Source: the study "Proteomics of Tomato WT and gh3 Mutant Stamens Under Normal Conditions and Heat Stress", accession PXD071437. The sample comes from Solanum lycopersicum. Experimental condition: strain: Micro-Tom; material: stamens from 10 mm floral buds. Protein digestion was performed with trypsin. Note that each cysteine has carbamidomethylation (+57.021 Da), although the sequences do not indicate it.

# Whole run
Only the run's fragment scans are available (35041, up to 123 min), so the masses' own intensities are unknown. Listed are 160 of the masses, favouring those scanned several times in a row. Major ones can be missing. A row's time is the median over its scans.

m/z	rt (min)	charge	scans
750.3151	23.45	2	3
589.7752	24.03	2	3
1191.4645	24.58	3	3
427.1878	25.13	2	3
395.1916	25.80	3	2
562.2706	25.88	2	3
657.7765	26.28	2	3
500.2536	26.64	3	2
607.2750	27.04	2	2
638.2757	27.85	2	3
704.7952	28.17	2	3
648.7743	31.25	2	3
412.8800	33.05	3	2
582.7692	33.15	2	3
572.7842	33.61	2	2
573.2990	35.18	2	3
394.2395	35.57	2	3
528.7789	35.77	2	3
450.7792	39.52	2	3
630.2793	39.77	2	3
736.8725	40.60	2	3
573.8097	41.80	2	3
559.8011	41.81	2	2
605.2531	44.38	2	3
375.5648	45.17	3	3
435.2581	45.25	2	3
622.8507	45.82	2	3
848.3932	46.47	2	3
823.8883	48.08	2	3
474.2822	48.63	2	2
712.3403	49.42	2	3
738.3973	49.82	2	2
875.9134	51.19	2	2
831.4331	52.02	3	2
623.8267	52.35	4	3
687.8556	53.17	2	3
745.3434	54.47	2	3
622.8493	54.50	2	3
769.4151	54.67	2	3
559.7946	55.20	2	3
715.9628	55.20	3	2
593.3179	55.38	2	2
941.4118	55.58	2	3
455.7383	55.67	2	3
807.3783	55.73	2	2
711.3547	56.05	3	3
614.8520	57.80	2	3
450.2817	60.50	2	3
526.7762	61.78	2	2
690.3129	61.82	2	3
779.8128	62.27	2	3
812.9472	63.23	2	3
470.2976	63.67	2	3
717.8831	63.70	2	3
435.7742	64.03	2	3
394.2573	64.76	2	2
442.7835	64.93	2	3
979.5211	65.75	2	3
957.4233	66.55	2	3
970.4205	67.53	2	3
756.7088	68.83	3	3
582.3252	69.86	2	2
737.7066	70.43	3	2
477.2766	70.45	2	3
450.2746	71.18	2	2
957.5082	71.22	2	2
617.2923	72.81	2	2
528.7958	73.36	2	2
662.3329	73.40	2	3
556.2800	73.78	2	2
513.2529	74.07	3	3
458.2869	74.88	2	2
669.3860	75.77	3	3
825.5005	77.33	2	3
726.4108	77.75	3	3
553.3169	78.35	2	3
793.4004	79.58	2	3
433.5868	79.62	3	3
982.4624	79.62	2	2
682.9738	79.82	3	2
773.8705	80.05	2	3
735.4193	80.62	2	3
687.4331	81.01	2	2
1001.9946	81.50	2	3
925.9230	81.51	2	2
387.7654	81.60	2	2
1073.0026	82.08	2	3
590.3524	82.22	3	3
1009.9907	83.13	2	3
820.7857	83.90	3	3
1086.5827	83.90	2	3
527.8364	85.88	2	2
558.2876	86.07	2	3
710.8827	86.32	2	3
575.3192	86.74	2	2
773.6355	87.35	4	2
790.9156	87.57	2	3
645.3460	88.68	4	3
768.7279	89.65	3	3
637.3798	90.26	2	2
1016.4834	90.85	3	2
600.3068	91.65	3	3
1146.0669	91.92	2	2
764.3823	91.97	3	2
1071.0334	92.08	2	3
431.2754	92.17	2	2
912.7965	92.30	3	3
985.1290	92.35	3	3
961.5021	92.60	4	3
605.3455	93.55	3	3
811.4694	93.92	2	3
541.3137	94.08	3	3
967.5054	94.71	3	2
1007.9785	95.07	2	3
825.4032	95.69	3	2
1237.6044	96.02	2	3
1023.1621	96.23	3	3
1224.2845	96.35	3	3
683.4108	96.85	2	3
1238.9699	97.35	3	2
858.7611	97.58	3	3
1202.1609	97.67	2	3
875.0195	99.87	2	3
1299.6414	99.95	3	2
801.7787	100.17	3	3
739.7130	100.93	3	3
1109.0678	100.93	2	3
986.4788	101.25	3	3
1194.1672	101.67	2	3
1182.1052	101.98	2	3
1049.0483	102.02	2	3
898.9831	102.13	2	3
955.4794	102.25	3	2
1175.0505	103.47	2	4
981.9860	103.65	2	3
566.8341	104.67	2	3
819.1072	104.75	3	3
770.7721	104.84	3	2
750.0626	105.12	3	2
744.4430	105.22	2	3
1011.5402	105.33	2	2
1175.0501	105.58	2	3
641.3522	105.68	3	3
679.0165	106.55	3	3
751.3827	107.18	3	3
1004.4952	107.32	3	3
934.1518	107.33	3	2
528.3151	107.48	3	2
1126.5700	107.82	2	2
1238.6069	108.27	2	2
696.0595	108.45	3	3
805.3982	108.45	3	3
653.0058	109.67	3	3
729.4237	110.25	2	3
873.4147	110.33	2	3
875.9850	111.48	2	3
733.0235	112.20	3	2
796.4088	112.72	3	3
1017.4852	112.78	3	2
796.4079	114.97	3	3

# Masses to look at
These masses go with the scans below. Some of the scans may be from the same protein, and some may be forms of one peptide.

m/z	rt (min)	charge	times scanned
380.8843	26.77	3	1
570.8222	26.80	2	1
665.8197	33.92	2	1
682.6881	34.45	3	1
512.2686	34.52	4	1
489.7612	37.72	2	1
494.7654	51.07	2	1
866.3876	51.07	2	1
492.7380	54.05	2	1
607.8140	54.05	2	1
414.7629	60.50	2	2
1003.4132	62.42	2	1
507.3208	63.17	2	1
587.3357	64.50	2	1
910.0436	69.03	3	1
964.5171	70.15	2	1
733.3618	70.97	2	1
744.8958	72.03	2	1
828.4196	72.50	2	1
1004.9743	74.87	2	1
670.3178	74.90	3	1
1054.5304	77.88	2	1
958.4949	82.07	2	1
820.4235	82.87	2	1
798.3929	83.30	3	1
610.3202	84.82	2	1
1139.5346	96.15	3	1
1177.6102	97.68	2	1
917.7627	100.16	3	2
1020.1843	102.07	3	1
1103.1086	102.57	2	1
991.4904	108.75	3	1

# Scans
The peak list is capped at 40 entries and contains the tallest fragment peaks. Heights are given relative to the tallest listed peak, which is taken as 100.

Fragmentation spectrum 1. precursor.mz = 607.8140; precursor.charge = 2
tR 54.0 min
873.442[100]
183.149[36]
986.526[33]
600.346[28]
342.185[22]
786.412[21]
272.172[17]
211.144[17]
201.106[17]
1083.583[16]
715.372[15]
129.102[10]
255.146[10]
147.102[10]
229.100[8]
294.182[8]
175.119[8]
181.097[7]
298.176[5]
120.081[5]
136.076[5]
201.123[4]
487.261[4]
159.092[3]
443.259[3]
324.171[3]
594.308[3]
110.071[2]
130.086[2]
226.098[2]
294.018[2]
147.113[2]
First choice: MPISADLTNPR [99%]
Matched peaks: y8 (873.44); internal-PI-CO (183.15); y9 (986.53); y5 (600.35); b3 (342.19); y7 (786.41); y2 (272.17); internal-PI (211.14); a2 (201.11); y10 (1083.58); y6 (715.37); y2-NH3 (255.15); b2 (229.10); y1 (175.12); internal-PIS (298.18); internal-IS (201.12); y4 (487.26); b3-H2O (324.17)

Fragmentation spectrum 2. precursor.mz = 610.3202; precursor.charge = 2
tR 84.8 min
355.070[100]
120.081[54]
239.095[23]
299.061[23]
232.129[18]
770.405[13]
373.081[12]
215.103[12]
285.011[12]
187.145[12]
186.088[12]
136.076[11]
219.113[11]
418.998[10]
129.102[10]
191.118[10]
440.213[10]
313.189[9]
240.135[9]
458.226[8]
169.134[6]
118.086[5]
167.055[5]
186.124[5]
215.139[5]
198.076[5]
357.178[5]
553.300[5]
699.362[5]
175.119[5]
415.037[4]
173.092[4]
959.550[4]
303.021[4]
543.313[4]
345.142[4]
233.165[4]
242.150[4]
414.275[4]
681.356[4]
First choice: LTGDALQAFANV [95%]
Matched peaks: F immonium (120.08); y2 (232.13); b8 (770.41); y2-NH3 (215.10); a2 (187.15); b5-H2O (440.21); internal-ALQ (313.19); b5 (458.23); y1 (118.09); b2 (215.14); internal-GDAL (357.18); b6-H2O (553.30); b7 (699.36); internal-TGDA (345.14); b7-H2O (681.36)

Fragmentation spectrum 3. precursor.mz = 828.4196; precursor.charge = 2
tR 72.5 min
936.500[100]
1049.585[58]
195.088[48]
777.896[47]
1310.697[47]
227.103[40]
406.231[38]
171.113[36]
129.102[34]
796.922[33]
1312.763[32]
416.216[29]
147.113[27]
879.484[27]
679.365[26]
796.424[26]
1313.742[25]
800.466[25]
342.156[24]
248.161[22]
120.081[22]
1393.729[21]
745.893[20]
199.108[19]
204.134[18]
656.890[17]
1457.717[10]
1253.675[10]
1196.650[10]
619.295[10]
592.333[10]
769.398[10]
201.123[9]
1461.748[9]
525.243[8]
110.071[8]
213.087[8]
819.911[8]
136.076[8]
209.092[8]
First choice: TPM[Oxidation]GGFLGSLSSVSATK [99%]
Matched peaks: y10 (936.50); y11 (1049.59); y16++ (777.90); y14 (1310.70); y4 (406.23); a2 (171.11); y1-H2O (129.10); precursor-CH4SO++ isotope (796.92); y1 (147.11); y9 (879.48); y7 (679.37); precursor-CH4SO++ (796.42); y2 (248.16); F immonium (120.08); y15-CH4SO (1393.73); y16-CH4SO++ (745.89); b2 (199.11); y15 (1457.72); y13 (1253.68); y12 (1196.65); internal-PM[Oxidation]GGFL (619.30); y6 (592.33); internal-SL (201.12); precursor-NH3++ (819.91)

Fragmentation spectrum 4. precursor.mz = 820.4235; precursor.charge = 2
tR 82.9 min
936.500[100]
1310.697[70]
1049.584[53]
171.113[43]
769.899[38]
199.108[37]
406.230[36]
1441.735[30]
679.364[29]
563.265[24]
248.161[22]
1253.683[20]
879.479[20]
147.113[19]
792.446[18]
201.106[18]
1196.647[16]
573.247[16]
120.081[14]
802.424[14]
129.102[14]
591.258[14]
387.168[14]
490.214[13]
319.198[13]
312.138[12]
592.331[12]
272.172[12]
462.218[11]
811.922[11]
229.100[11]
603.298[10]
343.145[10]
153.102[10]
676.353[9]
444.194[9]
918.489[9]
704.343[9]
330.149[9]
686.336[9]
Compared with scan 3, this peptide measures about 15.99 Da lighter. Recurring here: that scan's y6, y7, y9, y10, y11, y12, y13 and y14. Moved by the same mass, divided by the ion's charge: scan 3's y15 to 1441.74, y16++ to 769.90.
First choice: TPMGGFLGSLSSVSATK [99%]
Matched peaks: y10 (936.50); y14 (1310.70); y11 (1049.58); a2 (171.11); y16++ (769.90); b2 (199.11); y4 (406.23); y15 (1441.74); y7 (679.36); a6 (563.27); y2 (248.16); y13 (1253.68); y9 (879.48); y1 (147.11); y8 (792.45); internal-PM-CO (201.11); y12 (1196.65); b6-H2O (573.25); F immonium (120.08); y1-H2O (129.10); b6 (591.26); b4 (387.17); internal-PMGGF (490.21); y3 (319.20); b3-H2O (312.14); y6 (592.33); internal-PM (229.10); internal-PMGGFL (603.30); internal-PMGG (343.15); a7 (676.35); b5 (444.19); y10-H2O (918.49); b7 (704.34); b3 (330.15); b7-H2O (686.34)

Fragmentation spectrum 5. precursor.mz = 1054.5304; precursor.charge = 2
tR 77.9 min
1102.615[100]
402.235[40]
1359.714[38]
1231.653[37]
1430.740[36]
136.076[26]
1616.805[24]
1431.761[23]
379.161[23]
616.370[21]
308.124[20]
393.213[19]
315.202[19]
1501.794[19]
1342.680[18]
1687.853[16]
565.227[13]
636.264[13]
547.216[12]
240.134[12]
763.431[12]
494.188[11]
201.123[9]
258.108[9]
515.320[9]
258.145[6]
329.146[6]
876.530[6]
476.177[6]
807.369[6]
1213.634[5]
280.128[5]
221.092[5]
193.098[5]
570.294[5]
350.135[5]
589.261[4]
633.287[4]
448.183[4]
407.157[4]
First choice: ISGYADAAQEPELFTISPAK [99%]
Matched peaks: y10 (1102.62); y4 (402.24); y12 (1359.71); y11 (1231.65); y13 (1430.74); Y immonium (136.08); y15 (1616.81); internal-SGYA (379.16); y6 (616.37); internal-SGY (308.12); y3 (315.20); y14 (1501.79); y12-NH3 (1342.68); y16 (1687.85); b3-H2O (240.13); y7 (763.43); b2 (201.12); internal-QE (258.11); y5 (515.32); b3 (258.15); internal-AQE (329.15); y8 (876.53); y11-H2O (1213.63); internal-GY (221.09); internal-GY-CO (193.10); internal-YAD (350.14); b6-H2O (589.26); internal-GYAD (407.16)

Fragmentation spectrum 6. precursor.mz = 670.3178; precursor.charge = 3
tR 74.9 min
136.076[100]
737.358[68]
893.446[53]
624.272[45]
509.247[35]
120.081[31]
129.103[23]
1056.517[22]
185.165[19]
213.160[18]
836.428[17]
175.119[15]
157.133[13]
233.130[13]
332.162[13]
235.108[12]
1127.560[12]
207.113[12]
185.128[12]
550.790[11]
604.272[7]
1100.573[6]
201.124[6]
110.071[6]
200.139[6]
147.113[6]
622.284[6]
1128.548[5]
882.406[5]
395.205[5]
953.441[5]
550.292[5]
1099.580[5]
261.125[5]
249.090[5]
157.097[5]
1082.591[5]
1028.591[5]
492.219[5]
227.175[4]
First choice: FSVGSGSPYAYGVLDNGYR [99%]
Matched peaks: Y immonium (136.08); y6 (737.36); y8 (893.45); y5 (624.27); y4 (509.25); F immonium (120.08); internal-VG-CO (129.10); y9 (1056.52); internal-VL-CO (185.17); internal-VL (213.16); y7 (836.43); y1 (175.12); internal-PY-CO (233.13); internal-PYA (332.16); b2 (235.11); y10 (1127.56); a2 (207.11); b7-H2O (604.27); b7 (622.28); b9 (882.41); y3 (395.21); b10 (953.44); internal-PY (261.13); internal-VG (157.10); y4-NH3 (492.22)

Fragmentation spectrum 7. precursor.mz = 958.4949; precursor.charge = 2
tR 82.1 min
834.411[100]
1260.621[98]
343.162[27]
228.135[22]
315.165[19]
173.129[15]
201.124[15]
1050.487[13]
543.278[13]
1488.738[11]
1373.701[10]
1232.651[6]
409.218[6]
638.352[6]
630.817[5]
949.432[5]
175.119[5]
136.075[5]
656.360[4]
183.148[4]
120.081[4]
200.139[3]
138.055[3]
First choice: TVNLDLPITDPQAESFR [99%]
Matched peaks: y7 (834.41); y11 (1260.62); internal-NLD (343.16); internal-NL (228.14); b3 (315.17); a2 (173.13); b2 (201.12); y9 (1050.49); b5 (543.28); y13 (1488.74); y12 (1373.70); y3 (409.22); b6-H2O (638.35); y11++ (630.82); y8 (949.43); y1 (175.12); b6 (656.36); F immonium (120.08); internal-NL-CO (200.14)

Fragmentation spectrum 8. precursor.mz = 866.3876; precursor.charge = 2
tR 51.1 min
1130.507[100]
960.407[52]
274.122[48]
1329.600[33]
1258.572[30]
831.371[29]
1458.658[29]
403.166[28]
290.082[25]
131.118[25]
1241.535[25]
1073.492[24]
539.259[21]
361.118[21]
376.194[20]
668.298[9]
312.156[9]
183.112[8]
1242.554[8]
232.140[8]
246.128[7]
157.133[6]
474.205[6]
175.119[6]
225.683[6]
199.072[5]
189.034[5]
First choice: LCEAQGIEYEYGSGR [99%]
Matched peaks: y10 (1130.51); y8 (960.41); b2 (274.12); y12 (1329.60); y11 (1258.57); y7 (831.37); y13 (1458.66); b3 (403.17); internal-CE (290.08); y11-NH3 (1241.54); y9 (1073.49); y5 (539.26); internal-CEA (361.12); y4 (376.19); y6 (668.30); y2 (232.14); a2 (246.13); b4 (474.21); y1 (175.12)

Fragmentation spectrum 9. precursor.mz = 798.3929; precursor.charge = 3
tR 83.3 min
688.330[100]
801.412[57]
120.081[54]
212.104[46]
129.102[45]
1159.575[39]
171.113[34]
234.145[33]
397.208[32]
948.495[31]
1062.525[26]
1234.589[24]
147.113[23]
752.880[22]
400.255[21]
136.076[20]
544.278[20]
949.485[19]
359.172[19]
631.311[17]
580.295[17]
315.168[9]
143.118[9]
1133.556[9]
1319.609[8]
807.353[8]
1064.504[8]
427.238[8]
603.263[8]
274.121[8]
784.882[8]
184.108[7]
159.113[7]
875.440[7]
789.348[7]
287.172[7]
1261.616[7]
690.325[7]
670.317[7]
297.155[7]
First choice: LGSGIGFKEEDTPNFIGSFYSK [99%]
Matched peaks: y6 (688.33); y7 (801.41); F immonium (120.08); internal-PN (212.10); y1-H2O (129.10); y10 (1159.58); b2 (171.11); y2 (234.15); y3 (397.21); y8 (948.50); y9 (1062.53); b12 (1234.59); y1 (147.11); Y immonium (136.08); y4 (544.28); internal-PNF (359.17); y5 (631.31); y10++ (580.30); b4 (315.17); a2 (143.12); b11 (1133.56); internal-PN-CO (184.11); a4 (287.17); y6-H2O (670.32); b4-H2O (297.16)

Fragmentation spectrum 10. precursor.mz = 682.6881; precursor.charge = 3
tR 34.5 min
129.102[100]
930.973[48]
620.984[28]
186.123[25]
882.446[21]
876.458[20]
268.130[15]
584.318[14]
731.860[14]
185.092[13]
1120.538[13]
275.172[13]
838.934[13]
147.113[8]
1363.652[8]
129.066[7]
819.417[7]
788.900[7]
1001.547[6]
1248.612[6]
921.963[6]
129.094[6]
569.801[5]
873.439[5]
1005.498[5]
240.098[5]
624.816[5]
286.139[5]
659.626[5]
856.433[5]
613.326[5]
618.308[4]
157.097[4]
First choice: GKPSTIVDKDEGPGKFDGAK [99%]
Matched peaks: y1-H2O (129.10); y18++ (930.97); y18+++ (620.98); b2 (186.12); y17++ (882.45); y9 (876.46); internal-PST-H2O (268.13); y14++ (731.86); internal-PS (185.09); y11 (1120.54); y3 (275.17); y16++ (838.93); y1 (147.11); y13 (1363.65); internal-GA (129.07); y12 (1248.61); y18-H2O++ (921.96); y17-H2O++ (873.44); y10 (1005.50); y12++ (624.82); internal-PST (286.14); internal-PS-CO (157.10)

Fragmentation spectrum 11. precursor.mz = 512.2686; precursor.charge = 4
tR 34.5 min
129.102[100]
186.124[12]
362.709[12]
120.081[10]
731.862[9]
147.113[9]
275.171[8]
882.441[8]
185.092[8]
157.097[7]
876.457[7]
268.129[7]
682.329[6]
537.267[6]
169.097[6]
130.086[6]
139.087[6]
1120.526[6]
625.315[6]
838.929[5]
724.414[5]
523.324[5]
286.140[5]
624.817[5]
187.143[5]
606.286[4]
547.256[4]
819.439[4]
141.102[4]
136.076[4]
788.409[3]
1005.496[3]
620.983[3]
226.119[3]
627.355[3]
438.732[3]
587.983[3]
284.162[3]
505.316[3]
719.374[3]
The same neutral mass as scan 10, in a different charge state and at about the same time. Shared peaks include scan 10's y9, y10, y11, y12++, y14++, y16++, y17++ and y18+++.
First choice: GKPSTIVDKDEGPGKFDGAK [99%]
Matched peaks: y1-H2O (129.10); b2 (186.12); F immonium (120.08); y14++ (731.86); y1 (147.11); y3 (275.17); y17++ (882.44); y9 (876.46); internal-PST-H2O (268.13); y13++ (682.33); y5 (537.27); b2-NH3 (169.10); y1-NH3 (130.09); y11 (1120.53); y12++ isotope (625.32); y16++ (838.93); internal-PST (286.14); y12++ (624.82); y8 (819.44); y15++ (788.41); y10 (1005.50); y18+++ (620.98); y9++ (438.73); b6-NH3++ (284.16)

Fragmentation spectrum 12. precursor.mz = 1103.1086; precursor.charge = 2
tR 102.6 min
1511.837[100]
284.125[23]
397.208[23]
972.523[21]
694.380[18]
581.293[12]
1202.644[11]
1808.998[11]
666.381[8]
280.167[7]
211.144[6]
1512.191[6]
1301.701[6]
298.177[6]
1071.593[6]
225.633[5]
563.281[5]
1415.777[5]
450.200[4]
First choice: LPADPSIPIVMVGPGTGLAPFR [90%]
Matched peaks: y15 (1511.84); internal-PAD (284.13); b4 (397.21); y10 (972.52); b7 (694.38); b6 (581.29); y12 (1202.64); y18 (1809.00); a7 (666.38); internal-PSI-H2O (280.17); b2 (211.14); y13 (1301.70); internal-PSI (298.18); y11 (1071.59); b6-H2O (563.28)

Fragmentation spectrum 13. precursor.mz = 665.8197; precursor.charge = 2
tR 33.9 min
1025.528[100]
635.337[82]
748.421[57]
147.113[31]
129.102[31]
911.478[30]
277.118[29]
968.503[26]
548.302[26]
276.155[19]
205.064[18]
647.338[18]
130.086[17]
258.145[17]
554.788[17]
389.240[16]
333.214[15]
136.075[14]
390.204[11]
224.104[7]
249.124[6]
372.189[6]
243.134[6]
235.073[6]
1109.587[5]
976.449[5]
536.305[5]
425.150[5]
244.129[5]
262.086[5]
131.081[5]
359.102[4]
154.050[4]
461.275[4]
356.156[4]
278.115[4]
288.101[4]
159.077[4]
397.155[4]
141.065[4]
First choice: ASM[Oxidation]GGYISSQSVK [99%]
Matched peaks: y10 (1025.53); y6 (635.34); y7 (748.42); y1 (147.11); y1-H2O (129.10); y8 (911.48); y9 (968.50); y5 (548.30); internal-M[Oxidation]G (205.06); y1-NH3 (130.09); y3 (333.21); Y immonium (136.08); internal-SM[Oxidation] (235.07); internal-M[Oxidation]GGY (425.15); internal-M[Oxidation]GG (262.09); a2 (131.08); y4 (461.28); b5-CH4SO (356.16); a3 (278.12); b3-H2O (288.10); b2 (159.08); b2-H2O (141.07)

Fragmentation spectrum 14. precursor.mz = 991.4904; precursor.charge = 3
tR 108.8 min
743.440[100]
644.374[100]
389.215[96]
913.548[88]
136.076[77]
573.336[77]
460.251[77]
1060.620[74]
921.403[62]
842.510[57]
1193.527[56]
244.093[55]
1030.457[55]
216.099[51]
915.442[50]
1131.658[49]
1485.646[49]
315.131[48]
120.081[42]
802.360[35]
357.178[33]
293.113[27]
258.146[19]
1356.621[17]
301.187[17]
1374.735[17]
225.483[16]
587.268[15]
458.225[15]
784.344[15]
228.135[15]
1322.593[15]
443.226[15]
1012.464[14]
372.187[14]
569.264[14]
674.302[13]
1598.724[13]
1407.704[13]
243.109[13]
First choice: SAGLEESQIDYYEINEAFAVVALANQK [99%]
Matched peaks: y7 (743.44); y6 (644.37); y3 (389.22); y9 (913.55); Y immonium (136.08); y5 (573.34); y4 (460.25); y10 (1060.62); y8 (842.51); b11 (1193.53); internal-NE (244.09); b3 (216.10); b9 (915.44); y11 (1131.66); b13 (1485.65); internal-NEA (315.13); F immonium (120.08); b8 (802.36); internal-QID (357.18); internal-YE (293.11); y2-NH3 (258.15); y13 (1374.74); b6 (587.27); b5 (458.23); b8-H2O (784.34); internal-IN (228.14); y4-NH3 (443.23); b10-H2O (1012.46); y3-NH3 (372.19); b6-H2O (569.26); b7 (674.30); b14 (1598.72); y25++ (1407.70); internal-NQ (243.11)

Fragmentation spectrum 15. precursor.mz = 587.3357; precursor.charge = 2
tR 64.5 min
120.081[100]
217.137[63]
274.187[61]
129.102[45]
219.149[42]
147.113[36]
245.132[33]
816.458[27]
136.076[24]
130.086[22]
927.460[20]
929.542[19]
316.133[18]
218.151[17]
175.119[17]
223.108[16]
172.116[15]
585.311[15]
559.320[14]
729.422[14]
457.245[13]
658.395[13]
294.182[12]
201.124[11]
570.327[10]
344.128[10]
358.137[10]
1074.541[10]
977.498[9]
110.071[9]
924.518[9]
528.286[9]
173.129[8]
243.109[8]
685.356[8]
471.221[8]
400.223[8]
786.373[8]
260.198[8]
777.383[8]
First choice: MLLSAVAAQAAK [99%]
Matched peaks: a2 (217.14); y1-H2O (129.10); y1 (147.11); b2 (245.13); y9 (816.46); y1-NH3 (130.09); y10 (929.54); y2 (218.15); y6 (559.32); y8 (729.42); y7 (658.40); y2-NH3 (201.12); y4-NH3 (400.22)
Likely co-fragmented peptide: VFNQDLYFK (2+), giving y2 (294.18); y3 (457.25); y4 (570.33); y5 (685.36); y7 (927.46)

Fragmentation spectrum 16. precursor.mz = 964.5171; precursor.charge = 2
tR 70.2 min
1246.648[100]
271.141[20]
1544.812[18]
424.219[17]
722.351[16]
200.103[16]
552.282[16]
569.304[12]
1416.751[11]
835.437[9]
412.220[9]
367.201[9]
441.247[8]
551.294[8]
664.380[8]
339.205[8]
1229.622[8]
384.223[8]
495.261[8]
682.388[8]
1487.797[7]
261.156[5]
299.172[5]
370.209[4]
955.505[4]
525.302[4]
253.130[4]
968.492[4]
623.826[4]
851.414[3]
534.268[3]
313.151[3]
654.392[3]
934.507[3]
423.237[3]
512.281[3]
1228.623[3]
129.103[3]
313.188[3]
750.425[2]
First choice: QAALGAGIPNTVICTTVNK [99%]
Matched peaks: y11 (1246.65); b3 (271.14); y15 (1544.81); b5-NH3 (424.22); y6 (722.35); b2 (200.10); b7-NH3 (552.28); b7 (569.30); y13 (1416.75); y7 (835.44); internal-PNTV (412.22); b4-NH3 (367.20); b5 (441.25); b7-H2O (551.29); b8-H2O (664.38); internal-AGIP (339.21); y11-NH3 (1229.62); b4 (384.22); b6-NH3 (495.26); b8 (682.39); y14 (1487.80); y2 (261.16); internal-LGAG (299.17); precursor-H2O++ (955.51); internal-PNTVI (525.30); b3-H2O (253.13); y11++ (623.83); internal-PNT (313.15); a8 (654.39); y8 (934.51); b5-H2O (423.24); b6 (512.28); y11-H2O (1228.62); y1-H2O (129.10); internal-AALG (313.19)

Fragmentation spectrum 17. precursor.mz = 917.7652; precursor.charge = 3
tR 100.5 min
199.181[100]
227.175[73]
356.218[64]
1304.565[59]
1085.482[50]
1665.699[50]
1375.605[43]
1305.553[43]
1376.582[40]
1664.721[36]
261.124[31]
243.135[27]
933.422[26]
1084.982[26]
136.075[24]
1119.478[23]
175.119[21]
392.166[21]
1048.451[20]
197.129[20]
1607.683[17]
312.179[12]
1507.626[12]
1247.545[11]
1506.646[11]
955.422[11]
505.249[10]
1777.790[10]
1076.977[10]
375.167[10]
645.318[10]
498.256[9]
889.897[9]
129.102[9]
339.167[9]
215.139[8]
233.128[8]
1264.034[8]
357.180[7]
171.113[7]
First choice: IIEINPYMLGTMAGGAADCQFWHR [99%]
Matched peaks: a2 (199.18); b2 (227.18); b3 (356.22); y11 (1304.57); y19++ isotope (1085.48); y12 (1375.61); y15 (1664.72); internal-PY (261.12); internal-IE (243.14); y6 (933.42); y19++ (1084.98); Y immonium (136.08); y8 (1119.48); y1 (175.12); internal-PYM (392.17); y7 (1048.45); y14 (1607.68); y2 (312.18); y10 (1247.55); y13 (1506.65); internal-PYML (505.25); y16 (1777.79); internal-NPY (375.17); y4 (645.32); y3 (498.26); internal-EIN-H2O (339.17); internal-IE-CO (215.14); internal-PY-CO (233.13); internal-EIN (357.18); internal-LG (171.11)

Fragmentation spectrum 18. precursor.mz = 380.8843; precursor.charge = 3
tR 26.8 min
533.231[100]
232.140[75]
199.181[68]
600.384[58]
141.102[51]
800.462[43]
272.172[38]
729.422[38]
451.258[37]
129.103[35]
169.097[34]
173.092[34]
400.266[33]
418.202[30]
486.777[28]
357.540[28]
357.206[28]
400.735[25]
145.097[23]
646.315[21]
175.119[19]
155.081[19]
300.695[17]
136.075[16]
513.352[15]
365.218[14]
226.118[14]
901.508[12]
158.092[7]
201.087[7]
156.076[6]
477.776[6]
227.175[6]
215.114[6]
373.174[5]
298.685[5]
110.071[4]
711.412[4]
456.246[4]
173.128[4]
First choice: APATAESIKPR [99%]
Matched peaks: y5 (600.38); a2 (141.10); y7 (800.46); y2 (272.17); y6 (729.42); y8++ (451.26); b2 (169.10); internal-AT (173.09); y3 (400.27); y9++ (486.78); y10+++ isotope (357.54); y10+++ (357.21); y7++ (400.74); internal-AT-CO (145.10); y1 (175.12); internal-AT-H2O (155.08); y5++ (300.70); y4 (513.35); y6++ (365.22); y8 (901.51); y1-NH3 (158.09); internal-AE (201.09); y9-H2O++ (477.78); internal-ATAE (373.17); y6-H2O (711.41)

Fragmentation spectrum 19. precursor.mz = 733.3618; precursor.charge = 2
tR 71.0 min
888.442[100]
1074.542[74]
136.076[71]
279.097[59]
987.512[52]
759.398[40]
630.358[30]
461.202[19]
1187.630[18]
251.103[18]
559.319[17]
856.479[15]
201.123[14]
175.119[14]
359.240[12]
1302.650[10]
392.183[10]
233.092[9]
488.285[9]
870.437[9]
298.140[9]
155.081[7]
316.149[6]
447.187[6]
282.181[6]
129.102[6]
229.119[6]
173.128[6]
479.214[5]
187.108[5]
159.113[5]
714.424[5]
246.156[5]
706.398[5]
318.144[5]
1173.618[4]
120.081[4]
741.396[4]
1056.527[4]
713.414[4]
First choice: YDLSVEEAAELAR [99%]
Matched peaks: y8 (888.44); y10 (1074.54); Y immonium (136.08); b2 (279.10); y9 (987.51); y7 (759.40); y6 (630.36); b4-H2O (461.20); y11 (1187.63); a2 (251.10); y5 (559.32); internal-LS (201.12); y1 (175.12); y3 (359.24); y12 (1302.65); b3 (392.18); y4 (488.29); y8-H2O (870.44); internal-DLS-H2O (298.14); internal-DLS (316.15); internal-DL (229.12); internal-LS-CO (173.13); b4 (479.21); internal-SV (187.11); internal-SV-CO (159.11); y2 (246.16); y7-H2O (741.40); y10-H2O (1056.53)

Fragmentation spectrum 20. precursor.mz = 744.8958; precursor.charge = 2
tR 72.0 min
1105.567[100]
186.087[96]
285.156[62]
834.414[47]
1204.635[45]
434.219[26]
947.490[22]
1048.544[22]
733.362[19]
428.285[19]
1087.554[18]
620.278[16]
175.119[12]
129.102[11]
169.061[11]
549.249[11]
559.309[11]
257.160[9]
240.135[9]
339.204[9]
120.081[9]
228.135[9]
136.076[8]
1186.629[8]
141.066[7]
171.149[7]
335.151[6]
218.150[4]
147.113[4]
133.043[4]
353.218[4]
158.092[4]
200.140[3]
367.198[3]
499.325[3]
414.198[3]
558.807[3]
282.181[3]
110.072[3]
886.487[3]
First choice: ANVVGTLTLADVCR [99%]
Matched peaks: y10 (1105.57); b2 (186.09); b3 (285.16); y7 (834.41); y11 (1204.64); y3 (434.22); y8 (947.49); y9 (1048.54); y6 (733.36); y10-H2O (1087.55); y5 (620.28); y1 (175.12); b2-NH3 (169.06); y4 (549.25); a3 (257.16); y11-H2O (1186.63); y2 (335.15); C(cam) immonium (133.04); a2 (158.09); b4-NH3 (367.20)
Likely co-fragmented peptide: ADINIVSNASCTTNCLAPLAK (3+), giving y1 (147.11); y2 (218.15); b4 (414.20); y4 (428.29); y5 (499.33); y8 (886.49)

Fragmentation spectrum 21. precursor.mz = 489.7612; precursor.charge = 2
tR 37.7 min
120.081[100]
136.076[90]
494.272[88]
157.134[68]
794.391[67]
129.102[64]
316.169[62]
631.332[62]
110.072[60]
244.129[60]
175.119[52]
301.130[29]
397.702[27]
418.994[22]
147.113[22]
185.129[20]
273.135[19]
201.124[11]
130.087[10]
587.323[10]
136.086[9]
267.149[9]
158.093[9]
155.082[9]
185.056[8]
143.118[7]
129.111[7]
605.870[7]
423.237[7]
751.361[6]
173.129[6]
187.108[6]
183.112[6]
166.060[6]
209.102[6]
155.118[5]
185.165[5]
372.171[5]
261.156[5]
First choice: AIYHATFR [99%]
Matched peaks: F immonium (120.08); Y immonium (136.08); y4 (494.27); a2 (157.13); y6 (794.39); y5++ (316.17); y5 (631.33); H immonium (110.07); y1 (175.12); internal-YH (301.13); y6++ (397.70); b2 (185.13); internal-YH-CO (273.14); y1-NH3 (158.09); y3 (423.24); internal-HA (209.10)

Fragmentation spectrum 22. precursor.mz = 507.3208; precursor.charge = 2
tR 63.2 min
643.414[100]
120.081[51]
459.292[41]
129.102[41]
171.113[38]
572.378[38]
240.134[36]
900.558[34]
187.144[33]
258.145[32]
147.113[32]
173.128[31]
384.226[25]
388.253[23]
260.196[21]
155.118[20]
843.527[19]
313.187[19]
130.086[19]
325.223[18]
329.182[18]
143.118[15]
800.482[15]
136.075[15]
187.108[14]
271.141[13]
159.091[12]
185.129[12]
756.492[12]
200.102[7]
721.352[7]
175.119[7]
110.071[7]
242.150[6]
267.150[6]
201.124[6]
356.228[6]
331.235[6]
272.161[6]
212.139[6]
First choice: LGSIAIAGAIK [99%]
Matched peaks: y7 (643.41); y5 (459.29); y1-H2O (129.10); b2 (171.11); y6 (572.38); b3-H2O (240.13); y10 (900.56); b3 (258.15); y1 (147.11); internal-SI-CO (173.13); y4 (388.25); y2 (260.20); y9 (843.53); internal-AIAG (313.19); y1-NH3 (130.09); internal-GSIA (329.18); a2 (143.12); internal-IA (185.13); y8 (756.49); internal-AGA (200.10); internal-IAG (242.15); internal-SI (201.12); y3 (331.24); internal-SIA (272.16)

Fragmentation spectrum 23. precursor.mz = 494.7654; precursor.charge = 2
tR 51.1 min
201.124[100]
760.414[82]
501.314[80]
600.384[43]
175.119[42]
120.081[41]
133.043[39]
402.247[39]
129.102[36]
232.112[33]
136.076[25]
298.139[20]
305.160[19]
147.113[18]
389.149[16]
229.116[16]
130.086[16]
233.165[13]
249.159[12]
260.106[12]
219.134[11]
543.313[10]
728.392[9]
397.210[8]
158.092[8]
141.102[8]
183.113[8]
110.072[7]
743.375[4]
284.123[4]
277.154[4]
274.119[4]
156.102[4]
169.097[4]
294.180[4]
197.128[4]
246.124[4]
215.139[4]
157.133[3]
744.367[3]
First choice: DICVVGVAR [99%]
Matched peaks: a2 (201.12); y7 (760.41); y5 (501.31); y6 (600.38); y1 (175.12); C(cam) immonium (133.04); y4 (402.25); internal-CV-CO (232.11); b3 (389.15); b2 (229.12); internal-CV (260.11); y1-NH3 (158.09); b7 (743.38)

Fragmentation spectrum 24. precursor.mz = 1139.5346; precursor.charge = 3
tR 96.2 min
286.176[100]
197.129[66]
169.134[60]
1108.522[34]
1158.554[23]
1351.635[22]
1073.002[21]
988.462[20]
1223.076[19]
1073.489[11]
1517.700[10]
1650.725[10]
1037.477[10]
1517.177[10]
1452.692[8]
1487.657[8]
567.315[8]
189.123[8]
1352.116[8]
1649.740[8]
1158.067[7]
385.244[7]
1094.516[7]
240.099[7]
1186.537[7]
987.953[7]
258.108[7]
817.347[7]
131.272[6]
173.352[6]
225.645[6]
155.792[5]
First choice: LSGDDVGELHYHYYPVEVAAVEQEMAEVPVA [90%]
Matched peaks: y3 (286.18); internal-PV (197.13); internal-PV-CO (169.13); b20++ (1108.52); b19++ (1073.00); b18++ (1037.48); y6-H2O (567.32); y2 (189.12); b14 (1649.74); b21++ (1158.07); y4 (385.24); internal-EQ-H2O (240.10); b11 (1186.54); b17++ (987.95); internal-EQ (258.11)

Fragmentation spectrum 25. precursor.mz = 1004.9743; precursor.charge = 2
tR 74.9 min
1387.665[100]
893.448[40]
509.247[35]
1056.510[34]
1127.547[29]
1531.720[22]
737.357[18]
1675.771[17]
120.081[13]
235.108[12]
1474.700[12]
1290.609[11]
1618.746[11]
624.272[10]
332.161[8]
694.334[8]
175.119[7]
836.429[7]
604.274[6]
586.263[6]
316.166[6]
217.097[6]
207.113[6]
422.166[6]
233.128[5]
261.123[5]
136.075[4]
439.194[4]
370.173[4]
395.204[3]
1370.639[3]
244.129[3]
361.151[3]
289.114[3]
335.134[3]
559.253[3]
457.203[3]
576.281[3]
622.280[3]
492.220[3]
The same neutral mass as scan 6, at another charge and at about the same time. Recurring here: scan 6's y3, y4, y5, y6, y7, y8, y9 and y10.
First choice: FSVGSGSPYAYGVLDNGYR [99%]
Matched peaks: y12 (1387.67); y8 (893.45); y4 (509.25); y9 (1056.51); y10 (1127.55); y14 (1531.72); y6 (737.36); y16 (1675.77); F immonium (120.08); b2 (235.11); y13 (1474.70); y11 (1290.61); y15 (1618.75); y5 (624.27); internal-PYA (332.16); y12++ (694.33); y1 (175.12); y7 (836.43); b7-H2O (604.27); b3-H2O (316.17); b2-H2O (217.10); a2 (207.11); internal-PY-CO (233.13); internal-PY (261.12); Y immonium (136.08); y3 (395.20); y12-NH3 (1370.64); internal-SVG (244.13); internal-GSGS (289.11); internal-NGY (335.13); b7 (622.28); y4-NH3 (492.22)

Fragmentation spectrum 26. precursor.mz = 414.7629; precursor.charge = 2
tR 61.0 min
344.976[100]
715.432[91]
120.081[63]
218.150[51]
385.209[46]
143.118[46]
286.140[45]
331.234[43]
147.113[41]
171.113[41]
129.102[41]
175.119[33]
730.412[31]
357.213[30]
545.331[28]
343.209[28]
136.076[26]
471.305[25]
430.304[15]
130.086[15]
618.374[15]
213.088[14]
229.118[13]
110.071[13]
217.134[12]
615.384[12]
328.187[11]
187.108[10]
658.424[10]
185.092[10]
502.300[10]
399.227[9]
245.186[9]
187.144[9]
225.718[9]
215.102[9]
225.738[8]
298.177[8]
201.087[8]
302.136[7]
First choice: LGLDVIAK [99%]
Matched peaks: y7 (715.43); y2 (218.15); internal-GLDV (385.21); a2 (143.12); internal-GLD (286.14); y3 (331.23); y1 (147.11); b2 (171.11); y1-H2O (129.10); y5 (545.33); y4 (430.30); y1-NH3 (130.09); internal-LDV (328.19); y6 (658.42); b4 (399.23)

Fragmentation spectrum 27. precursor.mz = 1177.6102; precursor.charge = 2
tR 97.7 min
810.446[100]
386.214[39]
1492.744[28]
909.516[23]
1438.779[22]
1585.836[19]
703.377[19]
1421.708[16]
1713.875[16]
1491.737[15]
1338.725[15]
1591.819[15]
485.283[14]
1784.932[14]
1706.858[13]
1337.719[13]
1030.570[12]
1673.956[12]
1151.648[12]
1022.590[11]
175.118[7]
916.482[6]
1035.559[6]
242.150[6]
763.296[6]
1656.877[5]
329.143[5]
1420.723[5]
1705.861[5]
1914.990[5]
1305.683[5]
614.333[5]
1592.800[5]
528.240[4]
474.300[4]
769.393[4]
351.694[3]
First choice: GIAAQEAGAFTWEIVPVEVPGGR [99%]
Matched peaks: y8 (810.45); y4 (386.21); y9 (909.52); y13 (1438.78); y14 (1585.84); y12 isotope (1338.73); y5 (485.28); y17 (1784.93); y12 (1337.72); y11 (1151.65); y10 (1022.59); y1 (175.12); b3 (242.15); y15 (1656.88); internal-AQE (329.14); y6 (614.33)
Likely co-fragmented peptide: TGSCELDVADEFLNVGGDVISR (2+), giving y4 (474.30); y7 (703.38); b7 (763.30); y9 (916.48); y12 (1305.68); y14 (1491.74)

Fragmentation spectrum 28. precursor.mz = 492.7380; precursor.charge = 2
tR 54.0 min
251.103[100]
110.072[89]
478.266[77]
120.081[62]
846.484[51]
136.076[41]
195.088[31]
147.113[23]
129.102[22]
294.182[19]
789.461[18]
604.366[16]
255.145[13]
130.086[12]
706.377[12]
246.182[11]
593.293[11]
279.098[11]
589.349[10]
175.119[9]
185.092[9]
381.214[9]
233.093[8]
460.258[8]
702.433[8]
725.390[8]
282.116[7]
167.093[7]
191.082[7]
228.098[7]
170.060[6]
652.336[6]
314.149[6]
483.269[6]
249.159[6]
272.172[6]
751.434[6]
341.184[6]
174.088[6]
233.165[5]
First choice: DYIDPSFK [99%]
Matched peaks: a2 (251.10); y4 (478.27); F immonium (120.08); Y immonium (136.08); y1 (147.11); y1-H2O (129.10); y2 (294.18); y1-NH3 (130.09); y6 (706.38); y5 (593.29); b2 (279.10); internal-PS (185.09); y3 (381.21); y4-H2O (460.26)
Likely co-fragmented peptide: HGSLGFLPR (2+), giving y1 (175.12); b2 (195.09); y2 (272.17); y5 (589.35); y6 (702.43); y7 (789.46); y8 (846.48)

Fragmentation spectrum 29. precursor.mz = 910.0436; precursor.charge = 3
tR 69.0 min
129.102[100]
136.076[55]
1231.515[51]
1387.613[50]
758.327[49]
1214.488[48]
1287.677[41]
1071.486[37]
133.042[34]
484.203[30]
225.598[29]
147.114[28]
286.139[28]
First choice: DGLTDVYNDCGMGVCAEICAENHK [90%]
Matched peaks: y1-H2O (129.10); Y immonium (136.08); y10 (1231.52); y12 (1387.61); y6 (758.33); y10-NH3 (1214.49); y9 (1071.49); C(cam) immonium (133.04); b5-H2O (484.20); y1 (147.11); b3 (286.14)

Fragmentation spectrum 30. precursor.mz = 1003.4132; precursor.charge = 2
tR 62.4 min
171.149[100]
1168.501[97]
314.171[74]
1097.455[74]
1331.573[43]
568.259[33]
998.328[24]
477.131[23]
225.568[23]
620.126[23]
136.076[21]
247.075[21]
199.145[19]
First choice: VVDMDDYAADDDIYEEK [90%]
Matched peaks: a2 (171.15); y10 (1168.50); b3 (314.17); y9 (1097.46); y11 (1331.57); y4 (568.26); internal-DMDD (477.13); Y immonium (136.08); internal-DM (247.08); b2 (199.15)

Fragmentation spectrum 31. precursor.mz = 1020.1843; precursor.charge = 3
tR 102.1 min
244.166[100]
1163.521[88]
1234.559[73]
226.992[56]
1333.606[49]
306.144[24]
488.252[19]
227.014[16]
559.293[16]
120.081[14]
First choice: ATMLAAQSIQLGINDVVVAGGMENMSNVPK [60%]
Matched peaks: y2 (244.17); y11 (1163.52); y12 (1234.56); b5 (488.25); b6 (559.29)

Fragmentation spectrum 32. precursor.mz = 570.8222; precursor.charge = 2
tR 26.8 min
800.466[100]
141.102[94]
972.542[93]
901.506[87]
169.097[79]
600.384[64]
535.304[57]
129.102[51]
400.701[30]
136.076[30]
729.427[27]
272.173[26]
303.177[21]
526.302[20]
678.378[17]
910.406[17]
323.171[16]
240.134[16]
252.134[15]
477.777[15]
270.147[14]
The same neutral mass as scan 18, in a different charge state and at about the same time. The peaks in common include that scan's b2, y2, y5, y6, y7 and y8.
First choice: APATAESIKPR [99%]
Matched peaks: y7 (800.47); a2 (141.10); y9 (972.54); y8 (901.51); b2 (169.10); y5 (600.38); y10++ (535.30); y6 (729.43); y2 (272.17); y10-H2O++ (526.30); b4-H2O (323.17); b3 (240.13); internal-PAT-H2O (252.13); y9-H2O++ (477.78); internal-PAT (270.15)

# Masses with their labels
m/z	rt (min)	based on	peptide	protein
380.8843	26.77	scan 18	APATAESIKPR	ACAT1
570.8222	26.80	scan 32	APATAESIKPR	ACAT1
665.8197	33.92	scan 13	ASM[Oxidation]GGYISSQSVK	Proteasome subunit beta (A0A3Q7GNB3)
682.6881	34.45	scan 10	GKPSTIVDKDEGPGKFDGAK	ACAT1
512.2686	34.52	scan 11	GKPSTIVDKDEGPGKFDGAK	ACAT1
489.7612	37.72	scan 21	AIYHATFR	Proteasome subunit beta (A0A3Q7GNB3)
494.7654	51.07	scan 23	DICVVGVAR	ACAT1
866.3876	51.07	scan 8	LCEAQGIEYEYGSGR	RmlD-like substrate binding domain-containing protein (A0A3Q7HT77)
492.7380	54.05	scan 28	DYIDPSFK	RmlD-like substrate binding domain-containing protein (A0A3Q7HT77)
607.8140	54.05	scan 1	MPISADLTNPR	RmlD-like substrate binding domain-containing protein (A0A3Q7HT77)
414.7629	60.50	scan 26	LGLDVIAK	ACAT1
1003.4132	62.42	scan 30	VVDMDDYAADDDIYEEK	NADPH--cytochrome P450 reductase (A0A3Q7G913)
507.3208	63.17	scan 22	LGSIAIAGAIK	ACAT1
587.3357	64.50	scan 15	MLLSAVAAQAAK	N-acetyltransferase domain-containing protein (A0A3Q7IMH8)
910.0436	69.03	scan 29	DGLTDVYNDCGMGVCAEICAENHK	ACAT1
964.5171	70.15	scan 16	QAALGAGIPNTVICTTVNK	ACAT1
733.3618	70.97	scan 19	YDLSVEEAAELAR	Proteasome subunit beta (A0A3Q7GNB3)
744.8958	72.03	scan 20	ANVVGTLTLADVCR	RmlD-like substrate binding domain-containing protein (A0A3Q7HT77)
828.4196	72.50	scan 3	TPM[Oxidation]GGFLGSLSSVSATK	ACAT1
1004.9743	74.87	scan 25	FSVGSGSPYAYGVLDNGYR	Proteasome subunit beta (A0A3Q7GNB3)
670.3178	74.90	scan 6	FSVGSGSPYAYGVLDNGYR	Proteasome subunit beta (A0A3Q7GNB3)
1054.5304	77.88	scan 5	ISGYADAAQEPELFTISPAK	ACAT1
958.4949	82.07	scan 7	TVNLDLPITDPQAESFR	N-acetyltransferase domain-containing protein (A0A3Q7IMH8)
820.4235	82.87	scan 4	TPMGGFLGSLSSVSATK	ACAT1
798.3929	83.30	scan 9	LGSGIGFKEEDTPNFIGSFYSK	RmlD-like substrate binding domain-containing protein (A0A3Q7HT77)
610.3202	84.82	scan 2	LTGDALQAFANV	N-acetyltransferase domain-containing protein (A0A3Q7IMH8)
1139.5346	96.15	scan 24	LSGDDVGELHYHYYPVEVAAVEQEMAEVPVA	Proteasome subunit beta (A0A3Q7GNB3)
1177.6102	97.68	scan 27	GIAAQEAGAFTWEIVPVEVPGGR	ACAT1
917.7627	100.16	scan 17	IIEINPYMLGTMAGGAADCQFWHR	Proteasome subunit beta (A0A3Q7GNB3)
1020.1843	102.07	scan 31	ATMLAAQSIQLGINDVVVAGGMENMSNVPK (uncertain)	ACAT1, if the peptide is right
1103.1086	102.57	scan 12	LPADPSIPIVMVGPGTGLAPFR	NADPH--cytochrome P450 reductase (A0A3Q7G913)
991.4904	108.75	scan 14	SAGLEESQIDYYEINEAFAVVALANQK	ACAT1

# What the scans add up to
- Scans 1, 8, 9, 20 and 28: 5 peptides of RmlD-like substrate binding domain-containing protein (LOC101249670, A0A3Q7HT77). These scans cover residues 32-46, 90-103, 126-147, 169-179 and 239-246 of its 301 residues.
- Scans 2, 7 and 15: 3 peptides of N-acetyltransferase domain-containing protein (LOC101258115, A0A3Q7IMH8). These scans cover residues 111-127, 173-184 and 221-232 of its 232 residues.
- Scans 3, 4, 5, 10, 11, 14, 16, 18, 22, 23, 26, 27, 29 and 32: 11 peptides of Acetyl-CoA C-acetyltranferase 1 (ACAT1, A0A3Q7GJA8). These scans cover residues 2-49, 78-96, 156-179, 196-238, 279-306 and 314-340 of its 404 residues. Scan 31 may belong here too.
- Scans 6, 13, 17, 19, 21, 24 and 25: 6 peptides of Proteasome subunit beta (LOC101250118, A0A3Q7GNB3). These scans cover residues 76-88, 90-113, 182-213, 215-222 and 243-273 of its 273 residues.
- Scans 12 and 30: 2 peptides of NADPH--cytochrome P450 reductase (A0A3Q7G913). These scans cover residues 112-128 and 554-575 of its 710 residues.